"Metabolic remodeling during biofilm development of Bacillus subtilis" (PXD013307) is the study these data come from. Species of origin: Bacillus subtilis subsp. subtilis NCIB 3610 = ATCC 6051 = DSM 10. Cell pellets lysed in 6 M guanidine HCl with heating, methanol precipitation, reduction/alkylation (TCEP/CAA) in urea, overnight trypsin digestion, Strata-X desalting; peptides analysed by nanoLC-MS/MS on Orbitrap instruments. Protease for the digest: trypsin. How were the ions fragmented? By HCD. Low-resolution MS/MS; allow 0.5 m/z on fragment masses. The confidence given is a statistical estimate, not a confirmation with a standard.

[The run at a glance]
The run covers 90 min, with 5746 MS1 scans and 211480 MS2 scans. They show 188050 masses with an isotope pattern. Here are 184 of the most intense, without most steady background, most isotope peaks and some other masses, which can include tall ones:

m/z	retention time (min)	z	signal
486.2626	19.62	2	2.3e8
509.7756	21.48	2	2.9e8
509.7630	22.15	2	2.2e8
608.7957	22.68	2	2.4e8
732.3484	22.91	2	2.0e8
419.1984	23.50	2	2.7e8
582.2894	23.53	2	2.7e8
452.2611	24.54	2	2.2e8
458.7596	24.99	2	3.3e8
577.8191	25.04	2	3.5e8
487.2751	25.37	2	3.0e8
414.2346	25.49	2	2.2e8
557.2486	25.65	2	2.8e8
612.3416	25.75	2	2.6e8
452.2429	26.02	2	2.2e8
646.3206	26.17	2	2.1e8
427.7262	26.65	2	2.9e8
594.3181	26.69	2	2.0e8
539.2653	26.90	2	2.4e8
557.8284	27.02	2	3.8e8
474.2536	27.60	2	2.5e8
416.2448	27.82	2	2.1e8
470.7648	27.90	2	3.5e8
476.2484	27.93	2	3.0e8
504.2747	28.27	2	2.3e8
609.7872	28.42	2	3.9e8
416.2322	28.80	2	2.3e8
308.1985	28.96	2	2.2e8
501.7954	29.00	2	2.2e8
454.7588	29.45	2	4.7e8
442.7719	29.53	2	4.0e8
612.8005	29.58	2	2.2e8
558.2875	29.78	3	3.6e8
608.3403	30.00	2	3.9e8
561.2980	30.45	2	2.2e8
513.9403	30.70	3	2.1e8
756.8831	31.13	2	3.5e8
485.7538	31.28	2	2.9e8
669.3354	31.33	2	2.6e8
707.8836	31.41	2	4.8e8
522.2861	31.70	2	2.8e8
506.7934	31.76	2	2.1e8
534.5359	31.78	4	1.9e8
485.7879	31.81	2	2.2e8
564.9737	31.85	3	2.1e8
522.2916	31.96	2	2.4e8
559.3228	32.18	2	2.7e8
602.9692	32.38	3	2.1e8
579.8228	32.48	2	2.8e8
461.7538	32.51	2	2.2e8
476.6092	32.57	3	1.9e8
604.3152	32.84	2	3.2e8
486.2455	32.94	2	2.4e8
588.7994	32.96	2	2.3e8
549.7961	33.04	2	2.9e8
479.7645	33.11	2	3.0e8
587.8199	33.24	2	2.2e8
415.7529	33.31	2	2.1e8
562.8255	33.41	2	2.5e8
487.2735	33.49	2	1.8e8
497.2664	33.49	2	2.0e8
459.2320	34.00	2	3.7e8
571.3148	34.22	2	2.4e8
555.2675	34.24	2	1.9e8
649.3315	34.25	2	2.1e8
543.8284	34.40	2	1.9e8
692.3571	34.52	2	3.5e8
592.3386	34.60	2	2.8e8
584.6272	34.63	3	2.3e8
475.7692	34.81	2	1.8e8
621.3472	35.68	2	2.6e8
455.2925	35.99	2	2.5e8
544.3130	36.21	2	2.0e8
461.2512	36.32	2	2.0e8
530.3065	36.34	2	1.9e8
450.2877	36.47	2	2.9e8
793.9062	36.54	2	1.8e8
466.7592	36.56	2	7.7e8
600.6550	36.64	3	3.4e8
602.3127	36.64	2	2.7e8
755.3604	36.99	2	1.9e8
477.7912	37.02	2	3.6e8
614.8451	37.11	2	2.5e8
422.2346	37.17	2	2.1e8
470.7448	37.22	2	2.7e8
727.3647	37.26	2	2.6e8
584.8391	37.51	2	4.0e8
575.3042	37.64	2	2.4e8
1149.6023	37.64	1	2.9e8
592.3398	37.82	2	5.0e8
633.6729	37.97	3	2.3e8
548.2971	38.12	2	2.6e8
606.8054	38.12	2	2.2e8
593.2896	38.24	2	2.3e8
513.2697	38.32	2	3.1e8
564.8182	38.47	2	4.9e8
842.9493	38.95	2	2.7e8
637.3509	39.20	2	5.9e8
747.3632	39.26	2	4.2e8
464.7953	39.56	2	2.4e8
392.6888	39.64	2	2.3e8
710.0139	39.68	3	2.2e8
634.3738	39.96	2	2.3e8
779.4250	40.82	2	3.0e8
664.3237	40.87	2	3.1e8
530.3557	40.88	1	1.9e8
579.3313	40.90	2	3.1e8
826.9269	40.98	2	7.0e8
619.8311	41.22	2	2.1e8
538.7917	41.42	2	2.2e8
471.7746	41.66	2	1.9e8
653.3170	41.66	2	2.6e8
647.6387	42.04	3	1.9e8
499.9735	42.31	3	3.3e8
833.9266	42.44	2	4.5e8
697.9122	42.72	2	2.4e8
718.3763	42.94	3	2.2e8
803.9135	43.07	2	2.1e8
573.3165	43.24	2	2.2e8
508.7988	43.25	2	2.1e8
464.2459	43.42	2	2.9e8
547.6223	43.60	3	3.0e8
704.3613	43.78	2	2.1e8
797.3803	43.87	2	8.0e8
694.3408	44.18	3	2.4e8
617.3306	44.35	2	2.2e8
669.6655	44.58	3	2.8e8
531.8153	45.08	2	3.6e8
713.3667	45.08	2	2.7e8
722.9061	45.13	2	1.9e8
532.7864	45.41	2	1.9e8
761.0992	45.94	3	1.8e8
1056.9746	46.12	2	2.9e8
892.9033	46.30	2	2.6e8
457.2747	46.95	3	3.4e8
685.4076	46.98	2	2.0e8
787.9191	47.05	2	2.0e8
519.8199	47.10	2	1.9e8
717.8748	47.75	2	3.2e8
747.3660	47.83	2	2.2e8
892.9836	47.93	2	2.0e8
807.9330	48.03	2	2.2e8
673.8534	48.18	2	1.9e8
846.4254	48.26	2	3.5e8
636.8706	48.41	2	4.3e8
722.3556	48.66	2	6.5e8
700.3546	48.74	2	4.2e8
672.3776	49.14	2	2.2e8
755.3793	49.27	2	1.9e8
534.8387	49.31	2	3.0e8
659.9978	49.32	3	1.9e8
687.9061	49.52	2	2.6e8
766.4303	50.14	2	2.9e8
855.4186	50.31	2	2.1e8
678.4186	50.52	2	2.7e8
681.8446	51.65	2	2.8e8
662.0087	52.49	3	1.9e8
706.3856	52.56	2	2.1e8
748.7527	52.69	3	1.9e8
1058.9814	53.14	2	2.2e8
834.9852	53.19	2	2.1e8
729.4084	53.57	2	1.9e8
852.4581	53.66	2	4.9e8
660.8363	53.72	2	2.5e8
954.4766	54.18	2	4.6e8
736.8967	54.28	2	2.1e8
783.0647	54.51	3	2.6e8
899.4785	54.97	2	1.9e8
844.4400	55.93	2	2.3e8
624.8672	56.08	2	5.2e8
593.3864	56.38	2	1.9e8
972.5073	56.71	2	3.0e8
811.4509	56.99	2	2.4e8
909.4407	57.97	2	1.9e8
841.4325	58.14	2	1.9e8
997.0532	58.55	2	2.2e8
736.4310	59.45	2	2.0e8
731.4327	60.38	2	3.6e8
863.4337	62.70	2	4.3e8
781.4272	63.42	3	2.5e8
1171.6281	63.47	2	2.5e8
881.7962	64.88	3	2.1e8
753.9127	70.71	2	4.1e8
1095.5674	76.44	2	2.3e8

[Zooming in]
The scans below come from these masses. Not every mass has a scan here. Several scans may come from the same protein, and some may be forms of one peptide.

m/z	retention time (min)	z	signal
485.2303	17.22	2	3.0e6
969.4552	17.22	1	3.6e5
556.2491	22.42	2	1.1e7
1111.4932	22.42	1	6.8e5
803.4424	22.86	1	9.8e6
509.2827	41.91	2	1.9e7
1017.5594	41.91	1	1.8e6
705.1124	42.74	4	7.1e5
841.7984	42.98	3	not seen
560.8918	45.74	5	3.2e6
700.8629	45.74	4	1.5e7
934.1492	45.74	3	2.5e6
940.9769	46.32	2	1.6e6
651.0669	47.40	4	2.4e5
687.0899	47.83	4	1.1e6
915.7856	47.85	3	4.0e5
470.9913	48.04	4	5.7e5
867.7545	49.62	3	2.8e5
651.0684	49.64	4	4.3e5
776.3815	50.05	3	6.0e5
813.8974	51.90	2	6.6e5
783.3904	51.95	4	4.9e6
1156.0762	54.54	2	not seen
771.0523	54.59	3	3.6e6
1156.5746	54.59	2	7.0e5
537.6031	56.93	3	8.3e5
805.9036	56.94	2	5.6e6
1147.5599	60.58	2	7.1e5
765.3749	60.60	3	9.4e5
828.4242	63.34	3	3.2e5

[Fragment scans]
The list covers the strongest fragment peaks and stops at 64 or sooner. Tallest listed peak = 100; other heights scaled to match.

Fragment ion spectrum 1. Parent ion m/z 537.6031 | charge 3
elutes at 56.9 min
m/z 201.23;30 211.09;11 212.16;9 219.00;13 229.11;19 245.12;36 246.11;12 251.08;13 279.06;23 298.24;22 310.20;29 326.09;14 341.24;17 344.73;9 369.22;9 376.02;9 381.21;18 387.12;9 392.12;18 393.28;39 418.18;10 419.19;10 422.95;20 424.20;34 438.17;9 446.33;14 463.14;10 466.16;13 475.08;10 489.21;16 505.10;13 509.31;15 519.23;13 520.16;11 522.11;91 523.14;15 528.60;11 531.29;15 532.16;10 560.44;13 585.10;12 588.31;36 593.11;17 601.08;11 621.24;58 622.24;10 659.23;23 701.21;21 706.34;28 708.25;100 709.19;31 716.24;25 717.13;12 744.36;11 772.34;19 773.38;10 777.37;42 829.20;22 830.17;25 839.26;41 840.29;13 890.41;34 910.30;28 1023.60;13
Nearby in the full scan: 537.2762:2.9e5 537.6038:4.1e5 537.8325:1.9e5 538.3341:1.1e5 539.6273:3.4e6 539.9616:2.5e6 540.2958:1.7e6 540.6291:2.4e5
Candidate: YDIPVLAMSVESMR 0.99
Peaks accounted for: {"245.12": "b4^2+", "251.08": "a2", "279.06": "b2", "387.12": "b7^2+", "392.12": "b3", "393.28": "y3", "489.21": "b4", "505.10": "y4-17", "522.11": "y4", "523.14": "y4 13C", "588.31": "b5", "621.24": "y5", "622.24": "y5 13C", "701.21": "b6", "708.25": "y6", "709.19": "y6 13C", "772.34": "b7", "773.38": "b7 13C", "839.26": "y7", "840.29": "y7 13C", "910.30": "y8"}

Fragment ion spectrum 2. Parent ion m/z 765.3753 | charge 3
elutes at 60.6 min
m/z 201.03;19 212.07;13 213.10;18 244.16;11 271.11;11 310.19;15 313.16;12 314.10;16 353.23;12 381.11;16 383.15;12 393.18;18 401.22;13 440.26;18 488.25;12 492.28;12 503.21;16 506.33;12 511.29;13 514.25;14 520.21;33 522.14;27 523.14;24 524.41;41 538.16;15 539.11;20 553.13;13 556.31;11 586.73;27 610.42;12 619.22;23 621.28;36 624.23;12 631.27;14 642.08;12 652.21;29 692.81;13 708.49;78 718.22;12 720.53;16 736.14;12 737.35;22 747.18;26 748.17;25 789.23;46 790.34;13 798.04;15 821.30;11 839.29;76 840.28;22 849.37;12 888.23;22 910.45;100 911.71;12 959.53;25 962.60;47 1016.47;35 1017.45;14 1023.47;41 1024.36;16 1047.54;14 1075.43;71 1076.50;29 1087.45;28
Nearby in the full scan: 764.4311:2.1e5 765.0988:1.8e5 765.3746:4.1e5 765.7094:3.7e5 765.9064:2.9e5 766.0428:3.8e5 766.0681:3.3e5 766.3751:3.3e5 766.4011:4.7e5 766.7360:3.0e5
Relative to scan 1, the neutral mass is about 683.32 Da heavier. Recurring here: that scan's y3, y4, y5, y6, y7 and y8. Moved by the same mass, divided by the ion's charge: that scan's b2 to 962.60 (b8 here), b3 to 1075.43 (b9 here), b4^2+ to 586.73 (b10^2+ here).
Candidate: [Gln->pyro-Glu]-QDLSEKYDIPVLAMSVESMR 0.99
Peaks accounted for: {"393.18": "y3", "522.14": "y4", "538.16": "b5-18 or b9^2+", "539.11": "b5-17", "556.31": "b5", "586.73": "b10^2+", "610.42": "y11^2+", "621.28": "y5", "692.81": "b12^2+", "708.49": "y6", "821.30": "y7-18", "839.29": "y7", "840.28": "y7 13C", "910.45": "y8", "962.60": "b8", "1023.47": "y9", "1024.36": "y9 13C", "1075.43": "b9", "1076.50": "b9 13C"}

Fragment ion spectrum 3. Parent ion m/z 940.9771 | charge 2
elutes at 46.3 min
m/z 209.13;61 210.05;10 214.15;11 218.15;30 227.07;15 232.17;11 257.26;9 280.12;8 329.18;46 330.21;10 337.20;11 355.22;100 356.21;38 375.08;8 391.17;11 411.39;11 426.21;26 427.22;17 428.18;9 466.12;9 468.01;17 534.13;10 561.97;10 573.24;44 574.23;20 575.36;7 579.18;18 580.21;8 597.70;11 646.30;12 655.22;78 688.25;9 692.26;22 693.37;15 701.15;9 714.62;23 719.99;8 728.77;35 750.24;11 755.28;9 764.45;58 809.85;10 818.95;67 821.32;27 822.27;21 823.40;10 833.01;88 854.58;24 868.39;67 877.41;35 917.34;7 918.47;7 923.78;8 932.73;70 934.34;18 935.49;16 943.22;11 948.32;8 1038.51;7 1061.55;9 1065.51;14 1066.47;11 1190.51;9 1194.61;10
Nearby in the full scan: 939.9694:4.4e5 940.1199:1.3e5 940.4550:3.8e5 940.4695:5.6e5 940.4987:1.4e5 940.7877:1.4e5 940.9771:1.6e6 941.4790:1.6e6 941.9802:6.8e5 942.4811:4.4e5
Candidate: GRDHLLELMQDFAHAK 0.99
Peaks accounted for: {"214.15": "b2", "218.15": "y2", "329.18": "b3", "337.20": "y3-18", "355.22": "y3", "426.21": "y4", "466.12": "b4", "573.24": "y5", "574.23": "y5 13C", "579.18": "b5", "580.21": "b5 13C", "688.25": "y6", "692.26": "b6", "821.32": "b7", "917.34": "b8-17", "932.73": "prec-17^2+", "934.34": "b8", "1065.51": "b9", "1066.47": "b9 13C"}

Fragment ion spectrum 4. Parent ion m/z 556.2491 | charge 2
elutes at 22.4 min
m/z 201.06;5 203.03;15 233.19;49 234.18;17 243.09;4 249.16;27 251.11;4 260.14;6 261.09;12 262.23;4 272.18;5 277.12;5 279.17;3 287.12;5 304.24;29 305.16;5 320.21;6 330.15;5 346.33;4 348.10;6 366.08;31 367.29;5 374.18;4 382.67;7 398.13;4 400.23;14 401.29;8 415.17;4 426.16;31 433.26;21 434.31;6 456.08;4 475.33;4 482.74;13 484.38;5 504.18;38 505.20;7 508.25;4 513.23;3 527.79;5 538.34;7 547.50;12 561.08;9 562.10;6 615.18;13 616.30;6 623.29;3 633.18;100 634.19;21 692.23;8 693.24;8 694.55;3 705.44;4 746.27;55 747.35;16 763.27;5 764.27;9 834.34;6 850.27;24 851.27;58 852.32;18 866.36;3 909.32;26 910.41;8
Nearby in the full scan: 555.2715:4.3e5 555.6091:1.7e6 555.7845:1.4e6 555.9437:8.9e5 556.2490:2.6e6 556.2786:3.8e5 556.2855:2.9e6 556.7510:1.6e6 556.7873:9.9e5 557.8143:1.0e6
Candidate: SDYIEAEER 0.99
Peaks accounted for: {"203.03": "b2", "287.12": "y2-17", "304.24": "y2", "348.10": "b3-18", "366.08": "b3", "415.17": "y3-18", "433.26": "y3", "434.31": "y3 13C", "504.18": "y4", "505.20": "y4 13C", "547.50": "prec-18^2+", "615.18": "y5-18", "633.18": "y5", "634.19": "y5 13C", "746.27": "y6", "747.35": "y6 13C", "909.32": "y7", "910.41": "y7 13C"}

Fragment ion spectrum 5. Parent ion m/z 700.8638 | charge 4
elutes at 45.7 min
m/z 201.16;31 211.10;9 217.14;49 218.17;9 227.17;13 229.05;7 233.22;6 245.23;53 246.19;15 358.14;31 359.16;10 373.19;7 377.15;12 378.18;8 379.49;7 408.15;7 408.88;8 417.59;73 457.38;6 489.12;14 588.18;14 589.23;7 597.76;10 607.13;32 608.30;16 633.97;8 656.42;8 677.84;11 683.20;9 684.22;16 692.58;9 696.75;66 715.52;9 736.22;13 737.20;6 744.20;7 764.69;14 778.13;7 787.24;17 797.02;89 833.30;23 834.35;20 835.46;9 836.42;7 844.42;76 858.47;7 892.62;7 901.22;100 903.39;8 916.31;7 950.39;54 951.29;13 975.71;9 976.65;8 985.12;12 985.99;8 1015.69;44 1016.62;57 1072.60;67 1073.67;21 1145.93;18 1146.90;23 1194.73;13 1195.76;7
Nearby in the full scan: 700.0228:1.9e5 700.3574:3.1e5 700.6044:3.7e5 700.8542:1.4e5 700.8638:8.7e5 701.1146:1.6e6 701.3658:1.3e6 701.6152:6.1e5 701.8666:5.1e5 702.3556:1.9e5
Candidate: EVGKPFIMVINSVRPYHPETEAMR 0.99
Peaks accounted for: {"201.16": "a2", "211.10": "b2-18", "229.05": "b2", "377.15": "y3", "417.59": "y7^2+", "489.12": "y4-17", "607.13": "y5", "608.30": "y5 13C", "633.97": "y16^3+", "696.75": "prec-18^4+", "736.22": "y6", "737.20": "y6 13C", "787.24": "y13^2+", "833.30": "y7", "916.31": "b16^2+", "950.39": "y16^2+", "975.71": "b17-18^2+", "1015.69": "y17^2+", "1145.93": "y19^2+"}

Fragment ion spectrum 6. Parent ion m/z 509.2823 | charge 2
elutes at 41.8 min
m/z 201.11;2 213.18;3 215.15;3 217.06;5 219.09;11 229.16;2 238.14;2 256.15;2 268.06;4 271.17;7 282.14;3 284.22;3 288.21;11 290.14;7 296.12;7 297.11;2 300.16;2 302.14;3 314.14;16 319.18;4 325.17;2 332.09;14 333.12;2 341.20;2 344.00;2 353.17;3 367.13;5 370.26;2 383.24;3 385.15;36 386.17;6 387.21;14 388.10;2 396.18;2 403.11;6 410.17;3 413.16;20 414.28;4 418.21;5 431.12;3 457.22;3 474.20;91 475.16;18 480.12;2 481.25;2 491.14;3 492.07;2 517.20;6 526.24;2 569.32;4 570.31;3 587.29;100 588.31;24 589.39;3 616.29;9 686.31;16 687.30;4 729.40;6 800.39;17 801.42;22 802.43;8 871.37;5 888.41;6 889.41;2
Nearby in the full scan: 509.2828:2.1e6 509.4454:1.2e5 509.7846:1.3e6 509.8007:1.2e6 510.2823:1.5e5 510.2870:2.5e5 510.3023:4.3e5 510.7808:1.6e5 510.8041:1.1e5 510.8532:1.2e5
Candidate: ESDVLSVLR 0.99
Peaks accounted for: {"217.06": "b2", "271.17": "y2-17", "288.21": "y2", "314.14": "b3-18", "332.09": "b3", "387.21": "y3", "388.10": "y3 13C", "403.11": "a4", "413.16": "b4-18", "414.28": "b4-18 13C", "431.12": "b4", "457.22": "y4-17", "474.20": "y4", "475.16": "y4 13C", "526.24": "b5-18", "569.32": "y5-18", "587.29": "y5", "588.31": "y5 13C", "686.31": "y6", "687.30": "y6 13C", "801.42": "y7", "802.43": "y7 13C", "871.37": "y8-17", "888.41": "y8", "889.41": "y8 13C"}

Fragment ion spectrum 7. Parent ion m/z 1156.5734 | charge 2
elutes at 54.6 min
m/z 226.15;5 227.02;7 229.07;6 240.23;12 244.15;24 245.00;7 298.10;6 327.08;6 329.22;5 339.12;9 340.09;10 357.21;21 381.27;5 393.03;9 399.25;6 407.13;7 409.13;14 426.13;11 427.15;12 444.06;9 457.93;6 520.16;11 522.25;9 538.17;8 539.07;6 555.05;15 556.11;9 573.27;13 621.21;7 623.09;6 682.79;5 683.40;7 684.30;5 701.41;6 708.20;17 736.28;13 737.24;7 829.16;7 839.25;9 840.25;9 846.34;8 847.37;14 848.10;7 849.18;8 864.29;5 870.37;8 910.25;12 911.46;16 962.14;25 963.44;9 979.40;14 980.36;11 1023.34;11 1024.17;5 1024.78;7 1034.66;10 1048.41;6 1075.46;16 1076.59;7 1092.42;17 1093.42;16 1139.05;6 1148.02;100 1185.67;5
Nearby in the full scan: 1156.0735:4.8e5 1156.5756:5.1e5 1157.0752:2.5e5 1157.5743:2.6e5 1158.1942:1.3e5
Candidate: QDLSEKYDIPVLAMSVESMR isolated at M+1 0.99
Peaks accounted for: {"226.15": "b2-18", "227.02": "b2-17", "244.15": "b2", "329.22": "a3", "339.12": "b3-18", "340.09": "b3-17", "357.21": "b3", "393.03": "y3", "426.13": "b4-18", "427.15": "b4-17", "444.06": "b4", "522.25": "y4", "555.05": "b5-18", "573.27": "b5", "621.21": "y5", "683.40": "b6-18", "708.20": "y6", "839.25": "y7", "846.34": "b7-18", "847.37": "b7-17", "864.29": "b7", "910.25": "y8", "979.40": "b8", "1023.34": "y9", "1024.17": "y9 13C", "1034.66": "y18^2+", "1075.46": "b9-17", "1076.59": "b9-17 13C", "1092.42": "b9", "1148.02": "prec-17^2+"}

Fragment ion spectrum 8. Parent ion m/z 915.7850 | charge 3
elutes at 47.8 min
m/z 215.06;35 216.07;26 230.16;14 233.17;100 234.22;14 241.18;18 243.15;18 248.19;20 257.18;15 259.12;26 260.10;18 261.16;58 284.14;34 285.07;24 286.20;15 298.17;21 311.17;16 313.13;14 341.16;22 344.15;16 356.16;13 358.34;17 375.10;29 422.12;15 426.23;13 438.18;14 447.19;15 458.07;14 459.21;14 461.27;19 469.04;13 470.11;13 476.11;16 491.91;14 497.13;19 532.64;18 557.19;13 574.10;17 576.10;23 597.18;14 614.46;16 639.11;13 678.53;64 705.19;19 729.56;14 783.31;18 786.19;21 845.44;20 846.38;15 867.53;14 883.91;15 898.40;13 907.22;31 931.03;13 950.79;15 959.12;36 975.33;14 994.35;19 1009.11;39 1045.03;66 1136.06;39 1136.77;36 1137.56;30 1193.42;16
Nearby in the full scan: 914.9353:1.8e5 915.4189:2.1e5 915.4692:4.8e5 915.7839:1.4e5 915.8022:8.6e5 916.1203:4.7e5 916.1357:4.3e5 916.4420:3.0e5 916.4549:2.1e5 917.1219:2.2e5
Candidate: M[Oxidation]INTPWYEEPIPFHEAAEIGTRK 0.90
Peaks accounted for: {"233.17": "a2", "243.15": "b2-18", "261.16": "b2", "375.10": "b3", "459.21": "b4-17", "461.27": "y4", "476.11": "b4", "678.53": "y12^2+", "783.31": "y14^2+", "845.44": "y8", "950.79": "b15^2+", "994.35": "y17^2+", "1136.06": "y19^2+"}

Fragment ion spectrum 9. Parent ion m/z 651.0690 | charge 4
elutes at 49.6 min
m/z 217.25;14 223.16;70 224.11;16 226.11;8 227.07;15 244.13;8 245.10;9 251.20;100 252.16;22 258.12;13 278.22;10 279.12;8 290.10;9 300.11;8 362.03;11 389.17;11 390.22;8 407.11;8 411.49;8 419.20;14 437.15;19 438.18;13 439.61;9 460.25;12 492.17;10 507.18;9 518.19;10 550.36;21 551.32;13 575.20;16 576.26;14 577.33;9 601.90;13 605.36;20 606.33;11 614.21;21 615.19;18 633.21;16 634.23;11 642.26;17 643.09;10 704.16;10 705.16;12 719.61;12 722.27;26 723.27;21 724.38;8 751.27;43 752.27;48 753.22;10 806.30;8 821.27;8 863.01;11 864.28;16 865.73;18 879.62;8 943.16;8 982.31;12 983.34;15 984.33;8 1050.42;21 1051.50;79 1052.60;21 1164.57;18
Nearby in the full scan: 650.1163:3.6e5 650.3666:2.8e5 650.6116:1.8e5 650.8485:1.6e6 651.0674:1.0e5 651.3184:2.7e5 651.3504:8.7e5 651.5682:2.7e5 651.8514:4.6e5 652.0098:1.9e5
Candidate: MINTPWYEEPIPFHEAAEIGTR 0.90
Peaks accounted for: {"227.07": "b2-18", "245.10": "b2", "258.12": "y2-18", "460.25": "b4", "492.17": "y9^2+", "575.20": "y5", "614.21": "y11^2+", "719.61": "y13^2+", "943.16": "b15^2+", "983.34": "y9", "984.33": "y9 13C", "1164.57": "b9"}

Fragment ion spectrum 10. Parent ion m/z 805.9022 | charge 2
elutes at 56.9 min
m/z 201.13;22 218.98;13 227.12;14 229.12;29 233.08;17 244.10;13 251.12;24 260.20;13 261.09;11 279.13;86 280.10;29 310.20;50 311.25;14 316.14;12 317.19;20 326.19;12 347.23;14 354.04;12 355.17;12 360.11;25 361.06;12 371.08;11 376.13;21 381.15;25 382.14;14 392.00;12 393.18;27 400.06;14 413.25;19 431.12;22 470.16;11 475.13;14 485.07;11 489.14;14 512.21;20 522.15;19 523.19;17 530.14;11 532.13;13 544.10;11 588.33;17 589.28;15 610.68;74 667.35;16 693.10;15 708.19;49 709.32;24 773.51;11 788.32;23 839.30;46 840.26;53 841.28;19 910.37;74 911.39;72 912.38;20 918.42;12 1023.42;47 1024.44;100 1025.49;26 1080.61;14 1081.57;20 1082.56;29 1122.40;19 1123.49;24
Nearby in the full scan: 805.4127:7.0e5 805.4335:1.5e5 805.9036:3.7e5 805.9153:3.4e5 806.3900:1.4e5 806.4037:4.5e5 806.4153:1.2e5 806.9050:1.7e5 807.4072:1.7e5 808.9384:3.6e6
The same neutral mass as scan 1, in a different charge state and at about the same time. Recurring here: that scan's b3, b4, b5, y3, y4, y6, y7 and y8.
Candidate: YDIPVLAMSVESMR 0.99
Peaks accounted for: {"251.12": "a2", "279.13": "b2", "376.13": "y3-17", "392.00": "b3", "393.18": "y3", "489.14": "b4", "512.21": "y9^2+", "522.15": "y4", "588.33": "b5", "610.68": "y11^2+", "708.19": "y6", "709.32": "y6 13C", "839.30": "y7", "910.37": "y8", "1023.42": "y9", "1122.40": "y10"}

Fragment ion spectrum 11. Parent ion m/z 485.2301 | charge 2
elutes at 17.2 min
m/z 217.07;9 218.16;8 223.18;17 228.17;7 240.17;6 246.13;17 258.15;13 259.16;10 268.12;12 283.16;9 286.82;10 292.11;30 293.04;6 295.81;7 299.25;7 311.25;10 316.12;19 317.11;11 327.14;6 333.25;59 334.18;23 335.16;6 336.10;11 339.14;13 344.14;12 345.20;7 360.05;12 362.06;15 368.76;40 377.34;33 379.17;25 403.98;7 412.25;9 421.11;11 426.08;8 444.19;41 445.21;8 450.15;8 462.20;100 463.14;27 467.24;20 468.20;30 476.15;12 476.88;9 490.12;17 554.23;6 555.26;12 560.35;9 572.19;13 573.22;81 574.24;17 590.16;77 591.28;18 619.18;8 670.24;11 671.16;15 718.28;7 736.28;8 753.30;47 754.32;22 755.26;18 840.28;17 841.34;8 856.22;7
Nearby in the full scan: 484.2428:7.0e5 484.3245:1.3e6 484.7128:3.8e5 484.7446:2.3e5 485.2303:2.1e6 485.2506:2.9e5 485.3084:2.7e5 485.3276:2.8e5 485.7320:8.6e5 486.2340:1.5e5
Candidate: ESYQESVK 0.99
Peaks accounted for: {"217.07": "b2", "228.17": "y2-18", "246.13": "y2", "295.81": "y5^2+", "316.12": "y3-17", "333.25": "y3", "362.06": "b3-18", "377.34": "y6^2+", "462.20": "y4", "463.14": "y4 13C", "476.15": "prec-18^2+", "490.12": "b4-18", "573.22": "y5-17", "574.24": "y5-17 13C", "590.16": "y5", "591.28": "y5 13C", "619.18": "b5-18", "736.28": "y6-17", "753.30": "y6", "754.32": "y6 13C", "840.28": "y7", "841.34": "y7 13C"}

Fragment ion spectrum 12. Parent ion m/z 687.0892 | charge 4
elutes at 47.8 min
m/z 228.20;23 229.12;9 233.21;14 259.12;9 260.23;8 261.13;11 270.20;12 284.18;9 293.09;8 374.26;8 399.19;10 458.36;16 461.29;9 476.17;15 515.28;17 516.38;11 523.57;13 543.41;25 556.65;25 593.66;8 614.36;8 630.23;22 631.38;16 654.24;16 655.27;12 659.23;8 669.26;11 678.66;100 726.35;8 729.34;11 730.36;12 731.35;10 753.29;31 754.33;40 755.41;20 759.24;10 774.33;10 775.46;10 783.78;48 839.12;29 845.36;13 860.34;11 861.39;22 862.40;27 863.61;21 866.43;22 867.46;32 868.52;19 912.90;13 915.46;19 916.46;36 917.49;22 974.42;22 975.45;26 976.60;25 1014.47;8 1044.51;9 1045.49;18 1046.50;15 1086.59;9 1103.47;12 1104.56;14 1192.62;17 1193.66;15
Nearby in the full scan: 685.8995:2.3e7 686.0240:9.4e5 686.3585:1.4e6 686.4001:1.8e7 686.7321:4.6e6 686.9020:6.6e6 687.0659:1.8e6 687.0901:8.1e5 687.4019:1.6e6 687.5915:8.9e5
The same neutral mass as scan 8, at another charge and at about the same time. Shared peaks include scan 8's b2, b4, y4, y8, y12^2+ and y14^2+.
Candidate: M[Oxidation]INTPWYEEPIPFHEAAEIGTRK 0.99
Peaks accounted for: {"233.21": "a2", "261.13": "b2", "461.29": "y4", "476.17": "b4", "678.66": "y12^2+", "759.24": "b6", "774.33": "y7", "783.78": "y14^2+", "845.36": "y8", "974.42": "y9", "1086.59": "b18^2+"}

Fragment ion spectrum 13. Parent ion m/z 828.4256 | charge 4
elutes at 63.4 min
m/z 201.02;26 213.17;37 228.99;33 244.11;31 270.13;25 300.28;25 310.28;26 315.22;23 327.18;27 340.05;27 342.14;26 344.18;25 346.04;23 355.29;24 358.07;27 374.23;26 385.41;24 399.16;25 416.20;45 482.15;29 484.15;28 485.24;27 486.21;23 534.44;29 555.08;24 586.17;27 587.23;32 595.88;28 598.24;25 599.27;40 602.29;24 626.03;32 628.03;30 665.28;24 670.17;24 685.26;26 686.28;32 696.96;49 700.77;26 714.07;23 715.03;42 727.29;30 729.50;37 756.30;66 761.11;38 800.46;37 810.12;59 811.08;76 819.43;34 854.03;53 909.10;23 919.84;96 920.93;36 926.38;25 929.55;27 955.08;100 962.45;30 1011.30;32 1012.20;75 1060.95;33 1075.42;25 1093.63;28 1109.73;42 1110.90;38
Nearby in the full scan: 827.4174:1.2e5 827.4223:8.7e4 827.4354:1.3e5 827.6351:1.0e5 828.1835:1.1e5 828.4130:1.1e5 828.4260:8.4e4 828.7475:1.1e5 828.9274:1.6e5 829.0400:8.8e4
Candidate: QDLSEKYDIPVLAMSVESMRESDVLSVLR isolated at M+1 0.75; or Q[Deamidated]DLSEKYDIPVLAMSVESMRESDVLSVLR 0.10
The 1 Da shift has two readings: isotope or deamidation.
Peaks accounted for (best match): {"244.11": "b2", "270.13": "y2-18", "340.05": "b3-17", "587.23": "y5", "686.28": "y6", "761.11": "y13^2+", "854.03": "y15^2+", "919.84": "y16^2+", "955.08": "y17^2+", "1011.30": "y18^2+", "1060.95": "y19^2+", "1075.42": "b9-17", "1109.73": "y20^2+"}

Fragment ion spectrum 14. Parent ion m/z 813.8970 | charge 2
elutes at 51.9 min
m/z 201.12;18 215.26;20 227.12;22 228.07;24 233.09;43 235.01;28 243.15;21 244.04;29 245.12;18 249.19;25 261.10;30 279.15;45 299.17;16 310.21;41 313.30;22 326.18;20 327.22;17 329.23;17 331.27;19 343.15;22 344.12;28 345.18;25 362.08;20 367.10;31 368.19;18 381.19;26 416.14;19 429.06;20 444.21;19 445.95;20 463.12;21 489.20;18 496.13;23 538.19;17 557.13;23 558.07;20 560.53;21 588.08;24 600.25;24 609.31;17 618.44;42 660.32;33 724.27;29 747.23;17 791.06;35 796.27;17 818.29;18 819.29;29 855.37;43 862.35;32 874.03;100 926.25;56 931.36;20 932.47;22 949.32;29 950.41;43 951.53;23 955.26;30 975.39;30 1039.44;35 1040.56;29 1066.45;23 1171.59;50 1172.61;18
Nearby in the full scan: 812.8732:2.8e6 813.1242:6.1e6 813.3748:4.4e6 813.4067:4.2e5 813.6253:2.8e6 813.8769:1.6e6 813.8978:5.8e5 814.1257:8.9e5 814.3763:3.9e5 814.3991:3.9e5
Compared with scan 10, the neutral mass is about 15.99 Da heavier. Shared peaks include that scan's b2 and b4. Moved by the same mass: that scan's y4 to 538.19, y6 to 724.27, y7 to 855.37, y8 to 926.25, y9 to 1039.44.
Candidate: YDIPVLAMSVESM[Oxidation]R 0.99
Peaks accounted for: {"261.10": "b2-18", "279.15": "b2", "489.20": "b4", "538.19": "y4", "618.44": "y11^2+", "724.27": "y6", "855.37": "y7", "926.25": "y8", "1039.44": "y9", "1040.56": "y9 13C"}

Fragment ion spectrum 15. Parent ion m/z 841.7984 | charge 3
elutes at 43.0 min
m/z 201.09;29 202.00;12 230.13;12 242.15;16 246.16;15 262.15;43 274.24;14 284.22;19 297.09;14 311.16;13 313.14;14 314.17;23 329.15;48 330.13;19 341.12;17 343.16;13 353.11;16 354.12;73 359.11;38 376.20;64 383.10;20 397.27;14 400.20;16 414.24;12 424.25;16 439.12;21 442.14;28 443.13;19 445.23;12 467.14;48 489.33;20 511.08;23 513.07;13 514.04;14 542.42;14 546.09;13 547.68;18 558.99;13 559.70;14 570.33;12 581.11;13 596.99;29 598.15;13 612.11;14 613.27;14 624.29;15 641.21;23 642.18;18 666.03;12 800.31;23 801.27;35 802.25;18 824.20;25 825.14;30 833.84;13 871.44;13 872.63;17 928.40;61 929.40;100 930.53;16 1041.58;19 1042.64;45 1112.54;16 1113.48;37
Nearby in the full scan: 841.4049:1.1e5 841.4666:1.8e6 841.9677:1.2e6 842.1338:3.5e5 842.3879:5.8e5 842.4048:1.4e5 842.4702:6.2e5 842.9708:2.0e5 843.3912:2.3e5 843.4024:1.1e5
Candidate: KVIQEHSTIGVVITTDGTIGDIAR 0.90
Peaks accounted for: {"246.16": "y2", "341.12": "b3 or y3-18", "359.11": "y3", "596.99": "b11^2+", "801.27": "y16^2+"}

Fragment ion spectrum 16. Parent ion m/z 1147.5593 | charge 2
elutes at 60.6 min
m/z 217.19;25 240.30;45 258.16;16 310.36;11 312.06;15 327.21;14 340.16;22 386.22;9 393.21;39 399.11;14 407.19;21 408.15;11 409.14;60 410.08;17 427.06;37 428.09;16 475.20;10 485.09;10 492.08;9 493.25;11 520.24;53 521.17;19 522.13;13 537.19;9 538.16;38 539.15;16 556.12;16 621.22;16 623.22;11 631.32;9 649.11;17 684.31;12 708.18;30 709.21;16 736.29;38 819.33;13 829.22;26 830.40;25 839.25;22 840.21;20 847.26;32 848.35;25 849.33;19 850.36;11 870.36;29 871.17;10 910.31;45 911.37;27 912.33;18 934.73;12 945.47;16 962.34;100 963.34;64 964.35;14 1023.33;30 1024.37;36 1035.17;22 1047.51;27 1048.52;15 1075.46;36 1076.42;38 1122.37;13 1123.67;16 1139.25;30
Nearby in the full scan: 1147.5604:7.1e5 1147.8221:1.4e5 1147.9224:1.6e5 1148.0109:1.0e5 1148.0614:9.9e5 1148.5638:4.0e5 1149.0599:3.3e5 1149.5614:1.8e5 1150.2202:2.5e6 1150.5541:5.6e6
The same neutral mass as scan 2, at another charge and at about the same time. Recurring here: scan 2's b9, y3, y4, y5, y6, y7, y8 and y9.
Candidate: [Gln->pyro-Glu]-QDLSEKYDIPVLAMSVESMR 0.99
Peaks accounted for: {"312.06": "a3", "340.16": "b3", "393.21": "y3", "399.11": "a4", "409.14": "b4-18", "427.06": "b4", "522.13": "y4", "538.16": "b5-18", "556.12": "b5", "621.22": "y5", "684.31": "b6", "708.18": "y6", "709.21": "y6 13C", "819.33": "a7", "829.22": "b7-18", "839.25": "y7", "847.26": "b7", "910.31": "y8", "911.37": "y8 13C", "962.34": "b8", "963.34": "b8 13C", "1023.33": "y9", "1075.46": "b9", "1122.37": "y10"}

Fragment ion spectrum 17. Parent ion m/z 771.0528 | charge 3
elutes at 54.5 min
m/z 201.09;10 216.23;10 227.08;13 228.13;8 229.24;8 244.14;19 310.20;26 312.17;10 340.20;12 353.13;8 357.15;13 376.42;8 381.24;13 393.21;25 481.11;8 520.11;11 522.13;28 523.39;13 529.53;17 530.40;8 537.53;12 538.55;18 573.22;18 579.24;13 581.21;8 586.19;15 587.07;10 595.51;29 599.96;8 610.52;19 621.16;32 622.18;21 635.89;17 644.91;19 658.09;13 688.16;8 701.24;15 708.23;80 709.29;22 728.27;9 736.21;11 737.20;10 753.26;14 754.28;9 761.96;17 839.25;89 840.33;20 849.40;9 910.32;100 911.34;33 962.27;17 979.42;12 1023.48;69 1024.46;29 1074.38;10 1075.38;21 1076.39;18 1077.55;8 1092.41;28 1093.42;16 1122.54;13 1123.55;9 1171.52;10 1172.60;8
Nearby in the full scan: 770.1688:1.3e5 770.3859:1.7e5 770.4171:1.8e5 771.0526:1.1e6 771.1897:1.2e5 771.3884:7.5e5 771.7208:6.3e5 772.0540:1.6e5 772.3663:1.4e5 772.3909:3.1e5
Compared with scan 2, this peptide measures about 17.03 Da heavier. Shared peaks include that scan's y3, y4, y5, y6, y7, y8, y9 and y11^2+. Moved by the same mass, divided by the ion's charge: scan 2's b5 to 573.22, b8 to 979.42, b9 to 1092.41, b10^2+ to 595.51.
Candidate: QDLSEKYDIPVLAMSVESMR 0.99
Peaks accounted for: {"244.14": "b2", "357.15": "b3", "393.21": "y3", "522.13": "y4", "573.22": "b5", "586.19": "b10-18^2+", "595.51": "b10^2+", "610.52": "y11^2+", "621.16": "y5", "635.89": "b11-18^2+", "644.91": "b11^2+", "701.24": "b6 or b12^2+", "708.23": "y6", "709.29": "y6 13C", "839.25": "y7", "840.33": "y7 13C", "910.32": "y8", "911.34": "y8 13C", "979.42": "b8", "1023.48": "y9", "1024.46": "y9 13C", "1074.38": "b9-18", "1075.38": "b9-17", "1092.41": "b9", "1093.42": "b9 13C", "1122.54": "y10", "1123.55": "y10 13C", "1171.52": "b10-18", "1172.60": "b10-18 13C"}

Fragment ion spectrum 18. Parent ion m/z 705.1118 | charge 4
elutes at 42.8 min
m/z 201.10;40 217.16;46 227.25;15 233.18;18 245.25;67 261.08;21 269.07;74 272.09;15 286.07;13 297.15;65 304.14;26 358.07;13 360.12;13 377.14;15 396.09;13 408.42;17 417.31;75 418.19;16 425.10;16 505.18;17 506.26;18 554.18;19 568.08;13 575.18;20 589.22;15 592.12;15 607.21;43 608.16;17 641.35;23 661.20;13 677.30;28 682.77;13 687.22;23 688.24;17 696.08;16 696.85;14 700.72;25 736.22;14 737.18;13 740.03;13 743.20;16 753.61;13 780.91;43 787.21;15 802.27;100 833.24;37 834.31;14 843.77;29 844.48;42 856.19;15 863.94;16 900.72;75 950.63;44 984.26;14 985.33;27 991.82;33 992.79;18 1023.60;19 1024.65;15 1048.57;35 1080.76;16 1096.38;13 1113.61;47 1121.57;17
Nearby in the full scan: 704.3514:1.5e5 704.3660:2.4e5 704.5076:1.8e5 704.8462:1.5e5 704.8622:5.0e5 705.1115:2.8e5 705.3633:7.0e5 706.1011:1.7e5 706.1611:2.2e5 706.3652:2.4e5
Relative to scan 5, the neutral mass is about 16.99 Da heavier. The peaks in common include that scan's y3, y5, y6, y7, y7^2+, y13^2+ and y16^2+.
Candidate: EVGKPFIM[Oxidation]VIN[Deamidated]SVRPYHPETEAMR 0.60; or EVGKPFIM[Oxidation]VINSVRPYHPETEAMR isolated at M+1 0.30
The 1 Da shift has two readings: isotope or deamidation.
Peaks accounted for (best match): {"201.10": "a2", "286.07": "b3", "304.14": "y5^2+", "360.12": "y3-17", "377.14": "y3", "417.31": "y7^2+", "506.26": "y4", "589.22": "y5-18", "607.21": "y5", "608.16": "y5 13C", "641.35": "b6-17", "700.72": "prec-18^4+", "736.22": "y6", "787.21": "y13^2+", "802.27": "y20^3+", "833.24": "y7", "834.31": "y7 13C", "844.48": "y14^2+", "863.94": "y22^3+", "900.72": "y15^2+", "950.63": "y16^2+", "1080.76": "y18^2+", "1113.61": "b10-17"}

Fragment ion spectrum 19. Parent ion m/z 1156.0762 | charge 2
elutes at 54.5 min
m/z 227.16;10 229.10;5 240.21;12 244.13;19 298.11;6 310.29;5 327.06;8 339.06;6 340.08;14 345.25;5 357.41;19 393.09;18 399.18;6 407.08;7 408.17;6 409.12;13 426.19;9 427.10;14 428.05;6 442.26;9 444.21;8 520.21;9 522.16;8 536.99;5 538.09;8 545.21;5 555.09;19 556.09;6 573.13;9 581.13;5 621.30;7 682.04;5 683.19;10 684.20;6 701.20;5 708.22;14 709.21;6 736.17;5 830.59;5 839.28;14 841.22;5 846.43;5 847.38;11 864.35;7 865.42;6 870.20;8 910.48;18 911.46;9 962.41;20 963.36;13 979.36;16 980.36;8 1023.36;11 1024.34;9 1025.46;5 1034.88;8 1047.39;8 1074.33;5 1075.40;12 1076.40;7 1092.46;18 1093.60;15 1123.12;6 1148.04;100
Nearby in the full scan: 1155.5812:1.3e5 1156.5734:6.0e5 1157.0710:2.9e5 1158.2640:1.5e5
Same neutral mass as scan 17, in a different charge state and at about the same time. Shared peaks include scan 17's b9, y3, y4, y5, y6, y7, y8 and y9.
Candidate: QDLSEKYDIPVLAMSVESMR 0.99
Peaks accounted for: {"244.13": "b2", "339.06": "b3-18", "340.08": "b3-17", "393.09": "y3", "426.19": "b4-18", "427.10": "b4-17", "444.21": "b4", "522.16": "y4", "545.21": "a5", "555.09": "b5-18", "573.13": "b5", "621.30": "y5", "683.19": "b6-18", "701.20": "b6", "708.22": "y6", "709.21": "y6 13C", "839.28": "y7", "847.38": "b7-17", "864.35": "b7", "910.48": "y8", "911.46": "y8 13C", "962.41": "b8-17", "963.36": "b8-17 13C", "979.36": "b8", "980.36": "b8 13C", "1023.36": "y9", "1024.34": "y9 13C", "1075.40": "b9-17", "1076.40": "b9-17 13C", "1092.46": "b9", "1093.60": "b9 13C", "1148.04": "prec-17^2+"}

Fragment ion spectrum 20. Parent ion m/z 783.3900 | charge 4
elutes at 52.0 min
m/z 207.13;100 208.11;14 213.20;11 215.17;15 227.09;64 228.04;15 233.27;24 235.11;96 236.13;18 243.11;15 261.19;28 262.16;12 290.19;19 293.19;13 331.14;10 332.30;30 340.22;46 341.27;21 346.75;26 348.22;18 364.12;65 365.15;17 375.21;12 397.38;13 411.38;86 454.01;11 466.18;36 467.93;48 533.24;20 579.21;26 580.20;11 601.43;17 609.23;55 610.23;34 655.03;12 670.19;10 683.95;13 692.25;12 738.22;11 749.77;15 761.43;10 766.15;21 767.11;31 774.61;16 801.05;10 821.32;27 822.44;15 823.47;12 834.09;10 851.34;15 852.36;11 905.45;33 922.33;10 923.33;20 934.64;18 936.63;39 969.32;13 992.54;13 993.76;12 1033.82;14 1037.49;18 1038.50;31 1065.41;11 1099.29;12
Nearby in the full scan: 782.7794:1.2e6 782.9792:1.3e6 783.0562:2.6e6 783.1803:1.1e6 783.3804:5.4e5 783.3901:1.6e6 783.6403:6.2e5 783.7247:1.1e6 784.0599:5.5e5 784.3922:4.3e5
Compared with scan 3, this peptide measures about 1249.59 Da heavier. Shared peaks include that scan's b4, b5, b6, b7 and b9.
Candidate: GRDHLLELMQDFAHAKTEYDQVSDALK 0.90
Peaks accounted for: {"243.11": "y2-17", "290.19": "b5^2+", "331.14": "y3", "346.75": "b6^2+", "411.38": "b7^2+", "466.18": "b4", "467.93": "b8^2+", "533.24": "y5", "579.21": "b5", "580.20": "b5 13C", "692.25": "b6", "821.32": "b7", "822.44": "b7 13C", "969.32": "y17^2+", "1037.49": "a9", "1038.50": "y9", "1065.41": "b9", "1099.29": "y19^2+"}

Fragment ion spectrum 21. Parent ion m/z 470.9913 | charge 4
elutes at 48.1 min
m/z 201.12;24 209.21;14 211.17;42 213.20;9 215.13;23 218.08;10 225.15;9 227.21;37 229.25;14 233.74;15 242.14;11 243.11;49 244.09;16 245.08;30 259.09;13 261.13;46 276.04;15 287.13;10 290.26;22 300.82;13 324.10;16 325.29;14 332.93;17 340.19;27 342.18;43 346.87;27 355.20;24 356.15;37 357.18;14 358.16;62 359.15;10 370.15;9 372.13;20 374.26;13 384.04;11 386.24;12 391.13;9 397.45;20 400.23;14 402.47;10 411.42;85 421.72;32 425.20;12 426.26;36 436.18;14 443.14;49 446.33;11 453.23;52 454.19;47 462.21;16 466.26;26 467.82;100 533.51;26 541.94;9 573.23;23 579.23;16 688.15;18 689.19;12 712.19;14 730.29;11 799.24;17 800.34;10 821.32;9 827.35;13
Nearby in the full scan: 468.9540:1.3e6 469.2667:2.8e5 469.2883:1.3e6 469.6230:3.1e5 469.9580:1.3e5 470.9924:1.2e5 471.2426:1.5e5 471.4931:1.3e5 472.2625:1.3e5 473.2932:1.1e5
Same neutral mass as scan 3, in a different charge state, but 2 min later. Shared peaks include scan 3's b4, b7, y2, y3, y4, y5 and y6.
Candidate: GRDHLLELMQDFAHAK 0.99
Peaks accounted for: {"218.08": "y2", "233.74": "b4^2+", "290.26": "b5^2+", "346.87": "b6^2+", "355.20": "y3", "356.15": "b9^3+", "411.42": "b7^2+", "426.26": "y4", "466.26": "b4", "467.82": "b8^2+", "533.51": "b9^2+", "573.23": "y5", "579.23": "b5 or b15^3+", "688.15": "y6", "821.32": "b7"}

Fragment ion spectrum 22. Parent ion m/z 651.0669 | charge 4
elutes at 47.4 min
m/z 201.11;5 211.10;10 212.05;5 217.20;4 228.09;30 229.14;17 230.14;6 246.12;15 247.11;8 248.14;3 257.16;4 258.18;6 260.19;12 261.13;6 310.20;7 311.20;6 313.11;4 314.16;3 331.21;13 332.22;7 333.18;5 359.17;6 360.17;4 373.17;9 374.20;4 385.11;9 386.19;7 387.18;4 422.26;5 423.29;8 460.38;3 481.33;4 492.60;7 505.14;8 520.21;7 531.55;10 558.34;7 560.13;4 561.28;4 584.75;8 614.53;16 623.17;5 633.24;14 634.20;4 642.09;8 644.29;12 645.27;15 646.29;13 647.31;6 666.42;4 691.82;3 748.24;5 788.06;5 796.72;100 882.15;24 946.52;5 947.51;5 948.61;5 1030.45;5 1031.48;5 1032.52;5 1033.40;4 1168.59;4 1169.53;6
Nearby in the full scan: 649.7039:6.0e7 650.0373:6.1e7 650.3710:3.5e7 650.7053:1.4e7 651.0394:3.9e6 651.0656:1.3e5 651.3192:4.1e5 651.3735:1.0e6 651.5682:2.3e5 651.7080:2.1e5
Candidate: MINTPWYEEPIPFHEAAEIGTR 0.90
Peaks accounted for: {"217.20": "a2", "258.18": "y2-18", "331.21": "a3", "359.17": "b3", "460.38": "b4", "614.53": "y11^2+"}

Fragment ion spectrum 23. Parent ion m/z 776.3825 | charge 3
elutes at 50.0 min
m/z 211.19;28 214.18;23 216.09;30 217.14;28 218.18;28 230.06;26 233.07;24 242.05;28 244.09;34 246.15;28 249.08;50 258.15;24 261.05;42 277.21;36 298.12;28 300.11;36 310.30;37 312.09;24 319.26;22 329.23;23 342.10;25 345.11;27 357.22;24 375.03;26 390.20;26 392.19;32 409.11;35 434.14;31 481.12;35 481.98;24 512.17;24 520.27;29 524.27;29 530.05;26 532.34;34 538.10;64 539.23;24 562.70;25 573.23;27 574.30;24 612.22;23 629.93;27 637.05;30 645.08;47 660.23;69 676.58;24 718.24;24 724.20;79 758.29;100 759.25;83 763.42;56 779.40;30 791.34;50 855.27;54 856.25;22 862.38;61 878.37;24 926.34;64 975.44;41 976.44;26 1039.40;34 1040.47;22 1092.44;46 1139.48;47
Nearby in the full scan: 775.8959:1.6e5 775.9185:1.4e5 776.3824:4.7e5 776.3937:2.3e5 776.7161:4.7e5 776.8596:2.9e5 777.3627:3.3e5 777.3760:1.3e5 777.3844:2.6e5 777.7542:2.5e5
Against scan 19, this peptide measures about 15.99 Da heavier. Recurring here: that scan's b2, b5 and b9. Moved by the same mass: that scan's y3 to 409.11, y4 to 538.10, y6 to 724.20, y7 to 855.27, y8 to 926.34.
Candidate: QDLSEKYDIPVLAMSVESM[Oxidation]R 0.99
Peaks accounted for: {"216.09": "a2", "244.09": "b2", "319.26": "y5^2+", "357.22": "b3", "409.11": "y3", "538.10": "y4", "539.23": "y4 13C", "573.23": "b5", "645.08": "b11^2+", "724.20": "y6", "855.27": "y7", "856.25": "y7 13C", "878.37": "y15^2+", "926.34": "y8", "1039.40": "y9", "1040.47": "y9 13C", "1092.44": "b9"}

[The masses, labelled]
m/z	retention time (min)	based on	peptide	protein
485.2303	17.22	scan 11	ESYQESVK	spoIVA
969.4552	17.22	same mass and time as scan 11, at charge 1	ESYQESVK	spoIVA
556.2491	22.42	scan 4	SDYIEAEER	spoIVA
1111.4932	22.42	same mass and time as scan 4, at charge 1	SDYIEAEER	spoIVA
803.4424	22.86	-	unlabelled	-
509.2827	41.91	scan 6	ESDVLSVLR	spoIVA
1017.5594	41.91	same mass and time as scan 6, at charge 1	ESDVLSVLR	spoIVA
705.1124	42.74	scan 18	EVGKPFIM[Oxidation]VIN[Deamidated]SVRPYHPETEAMR (uncertain)	spoIVA
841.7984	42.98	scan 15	KVIQEHSTIGVVITTDGTIGDIAR	spoIVA
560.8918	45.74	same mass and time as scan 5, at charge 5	EVGKPFIMVINSVRPYHPETEAMR	spoIVA
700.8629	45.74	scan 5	EVGKPFIMVINSVRPYHPETEAMR	spoIVA
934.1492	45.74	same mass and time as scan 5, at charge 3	EVGKPFIMVINSVRPYHPETEAMR	spoIVA
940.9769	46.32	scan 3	GRDHLLELMQDFAHAK	spoIVA
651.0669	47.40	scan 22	MINTPWYEEPIPFHEAAEIGTR	spoIVA
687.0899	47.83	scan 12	M[Oxidation]INTPWYEEPIPFHEAAEIGTRK	spoIVA
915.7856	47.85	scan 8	M[Oxidation]INTPWYEEPIPFHEAAEIGTRK	spoIVA
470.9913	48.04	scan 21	GRDHLLELMQDFAHAK	spoIVA
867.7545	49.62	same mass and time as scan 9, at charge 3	MINTPWYEEPIPFHEAAEIGTR	spoIVA
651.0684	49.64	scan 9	MINTPWYEEPIPFHEAAEIGTR	spoIVA
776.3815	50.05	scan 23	QDLSEKYDIPVLAMSVESM[Oxidation]R	spoIVA
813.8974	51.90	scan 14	YDIPVLAMSVESM[Oxidation]R	spoIVA
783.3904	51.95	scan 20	GRDHLLELMQDFAHAKTEYDQVSDALK	spoIVA
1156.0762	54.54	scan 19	QDLSEKYDIPVLAMSVESMR	spoIVA
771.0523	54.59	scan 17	QDLSEKYDIPVLAMSVESMR	spoIVA
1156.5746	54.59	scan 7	QDLSEKYDIPVLAMSVESMR isolated at M+1	spoIVA
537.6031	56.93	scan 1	YDIPVLAMSVESMR	spoIVA
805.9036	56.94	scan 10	YDIPVLAMSVESMR	spoIVA
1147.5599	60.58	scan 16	[Gln->pyro-Glu]-QDLSEKYDIPVLAMSVESMR	spoIVA
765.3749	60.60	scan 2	[Gln->pyro-Glu]-QDLSEKYDIPVLAMSVESMR	spoIVA
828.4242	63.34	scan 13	QDLSEKYDIPVLAMSVESMRESDVLSVLR isolated at M+1 (uncertain)	spoIVA

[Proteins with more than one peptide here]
- Scans 1, 2, 3, 4, 5, 6, 7, 8, 9, 10, 11, 12, 13, 14, 15, 16, 17, 18, 19, 20, 21, 22 and 23: 12 peptides of Stage IV sporulation protein A (spoIVA, P35149). These scans cover residues 117-171, 178-230, 260-267 and 332-358 of its 492 residues.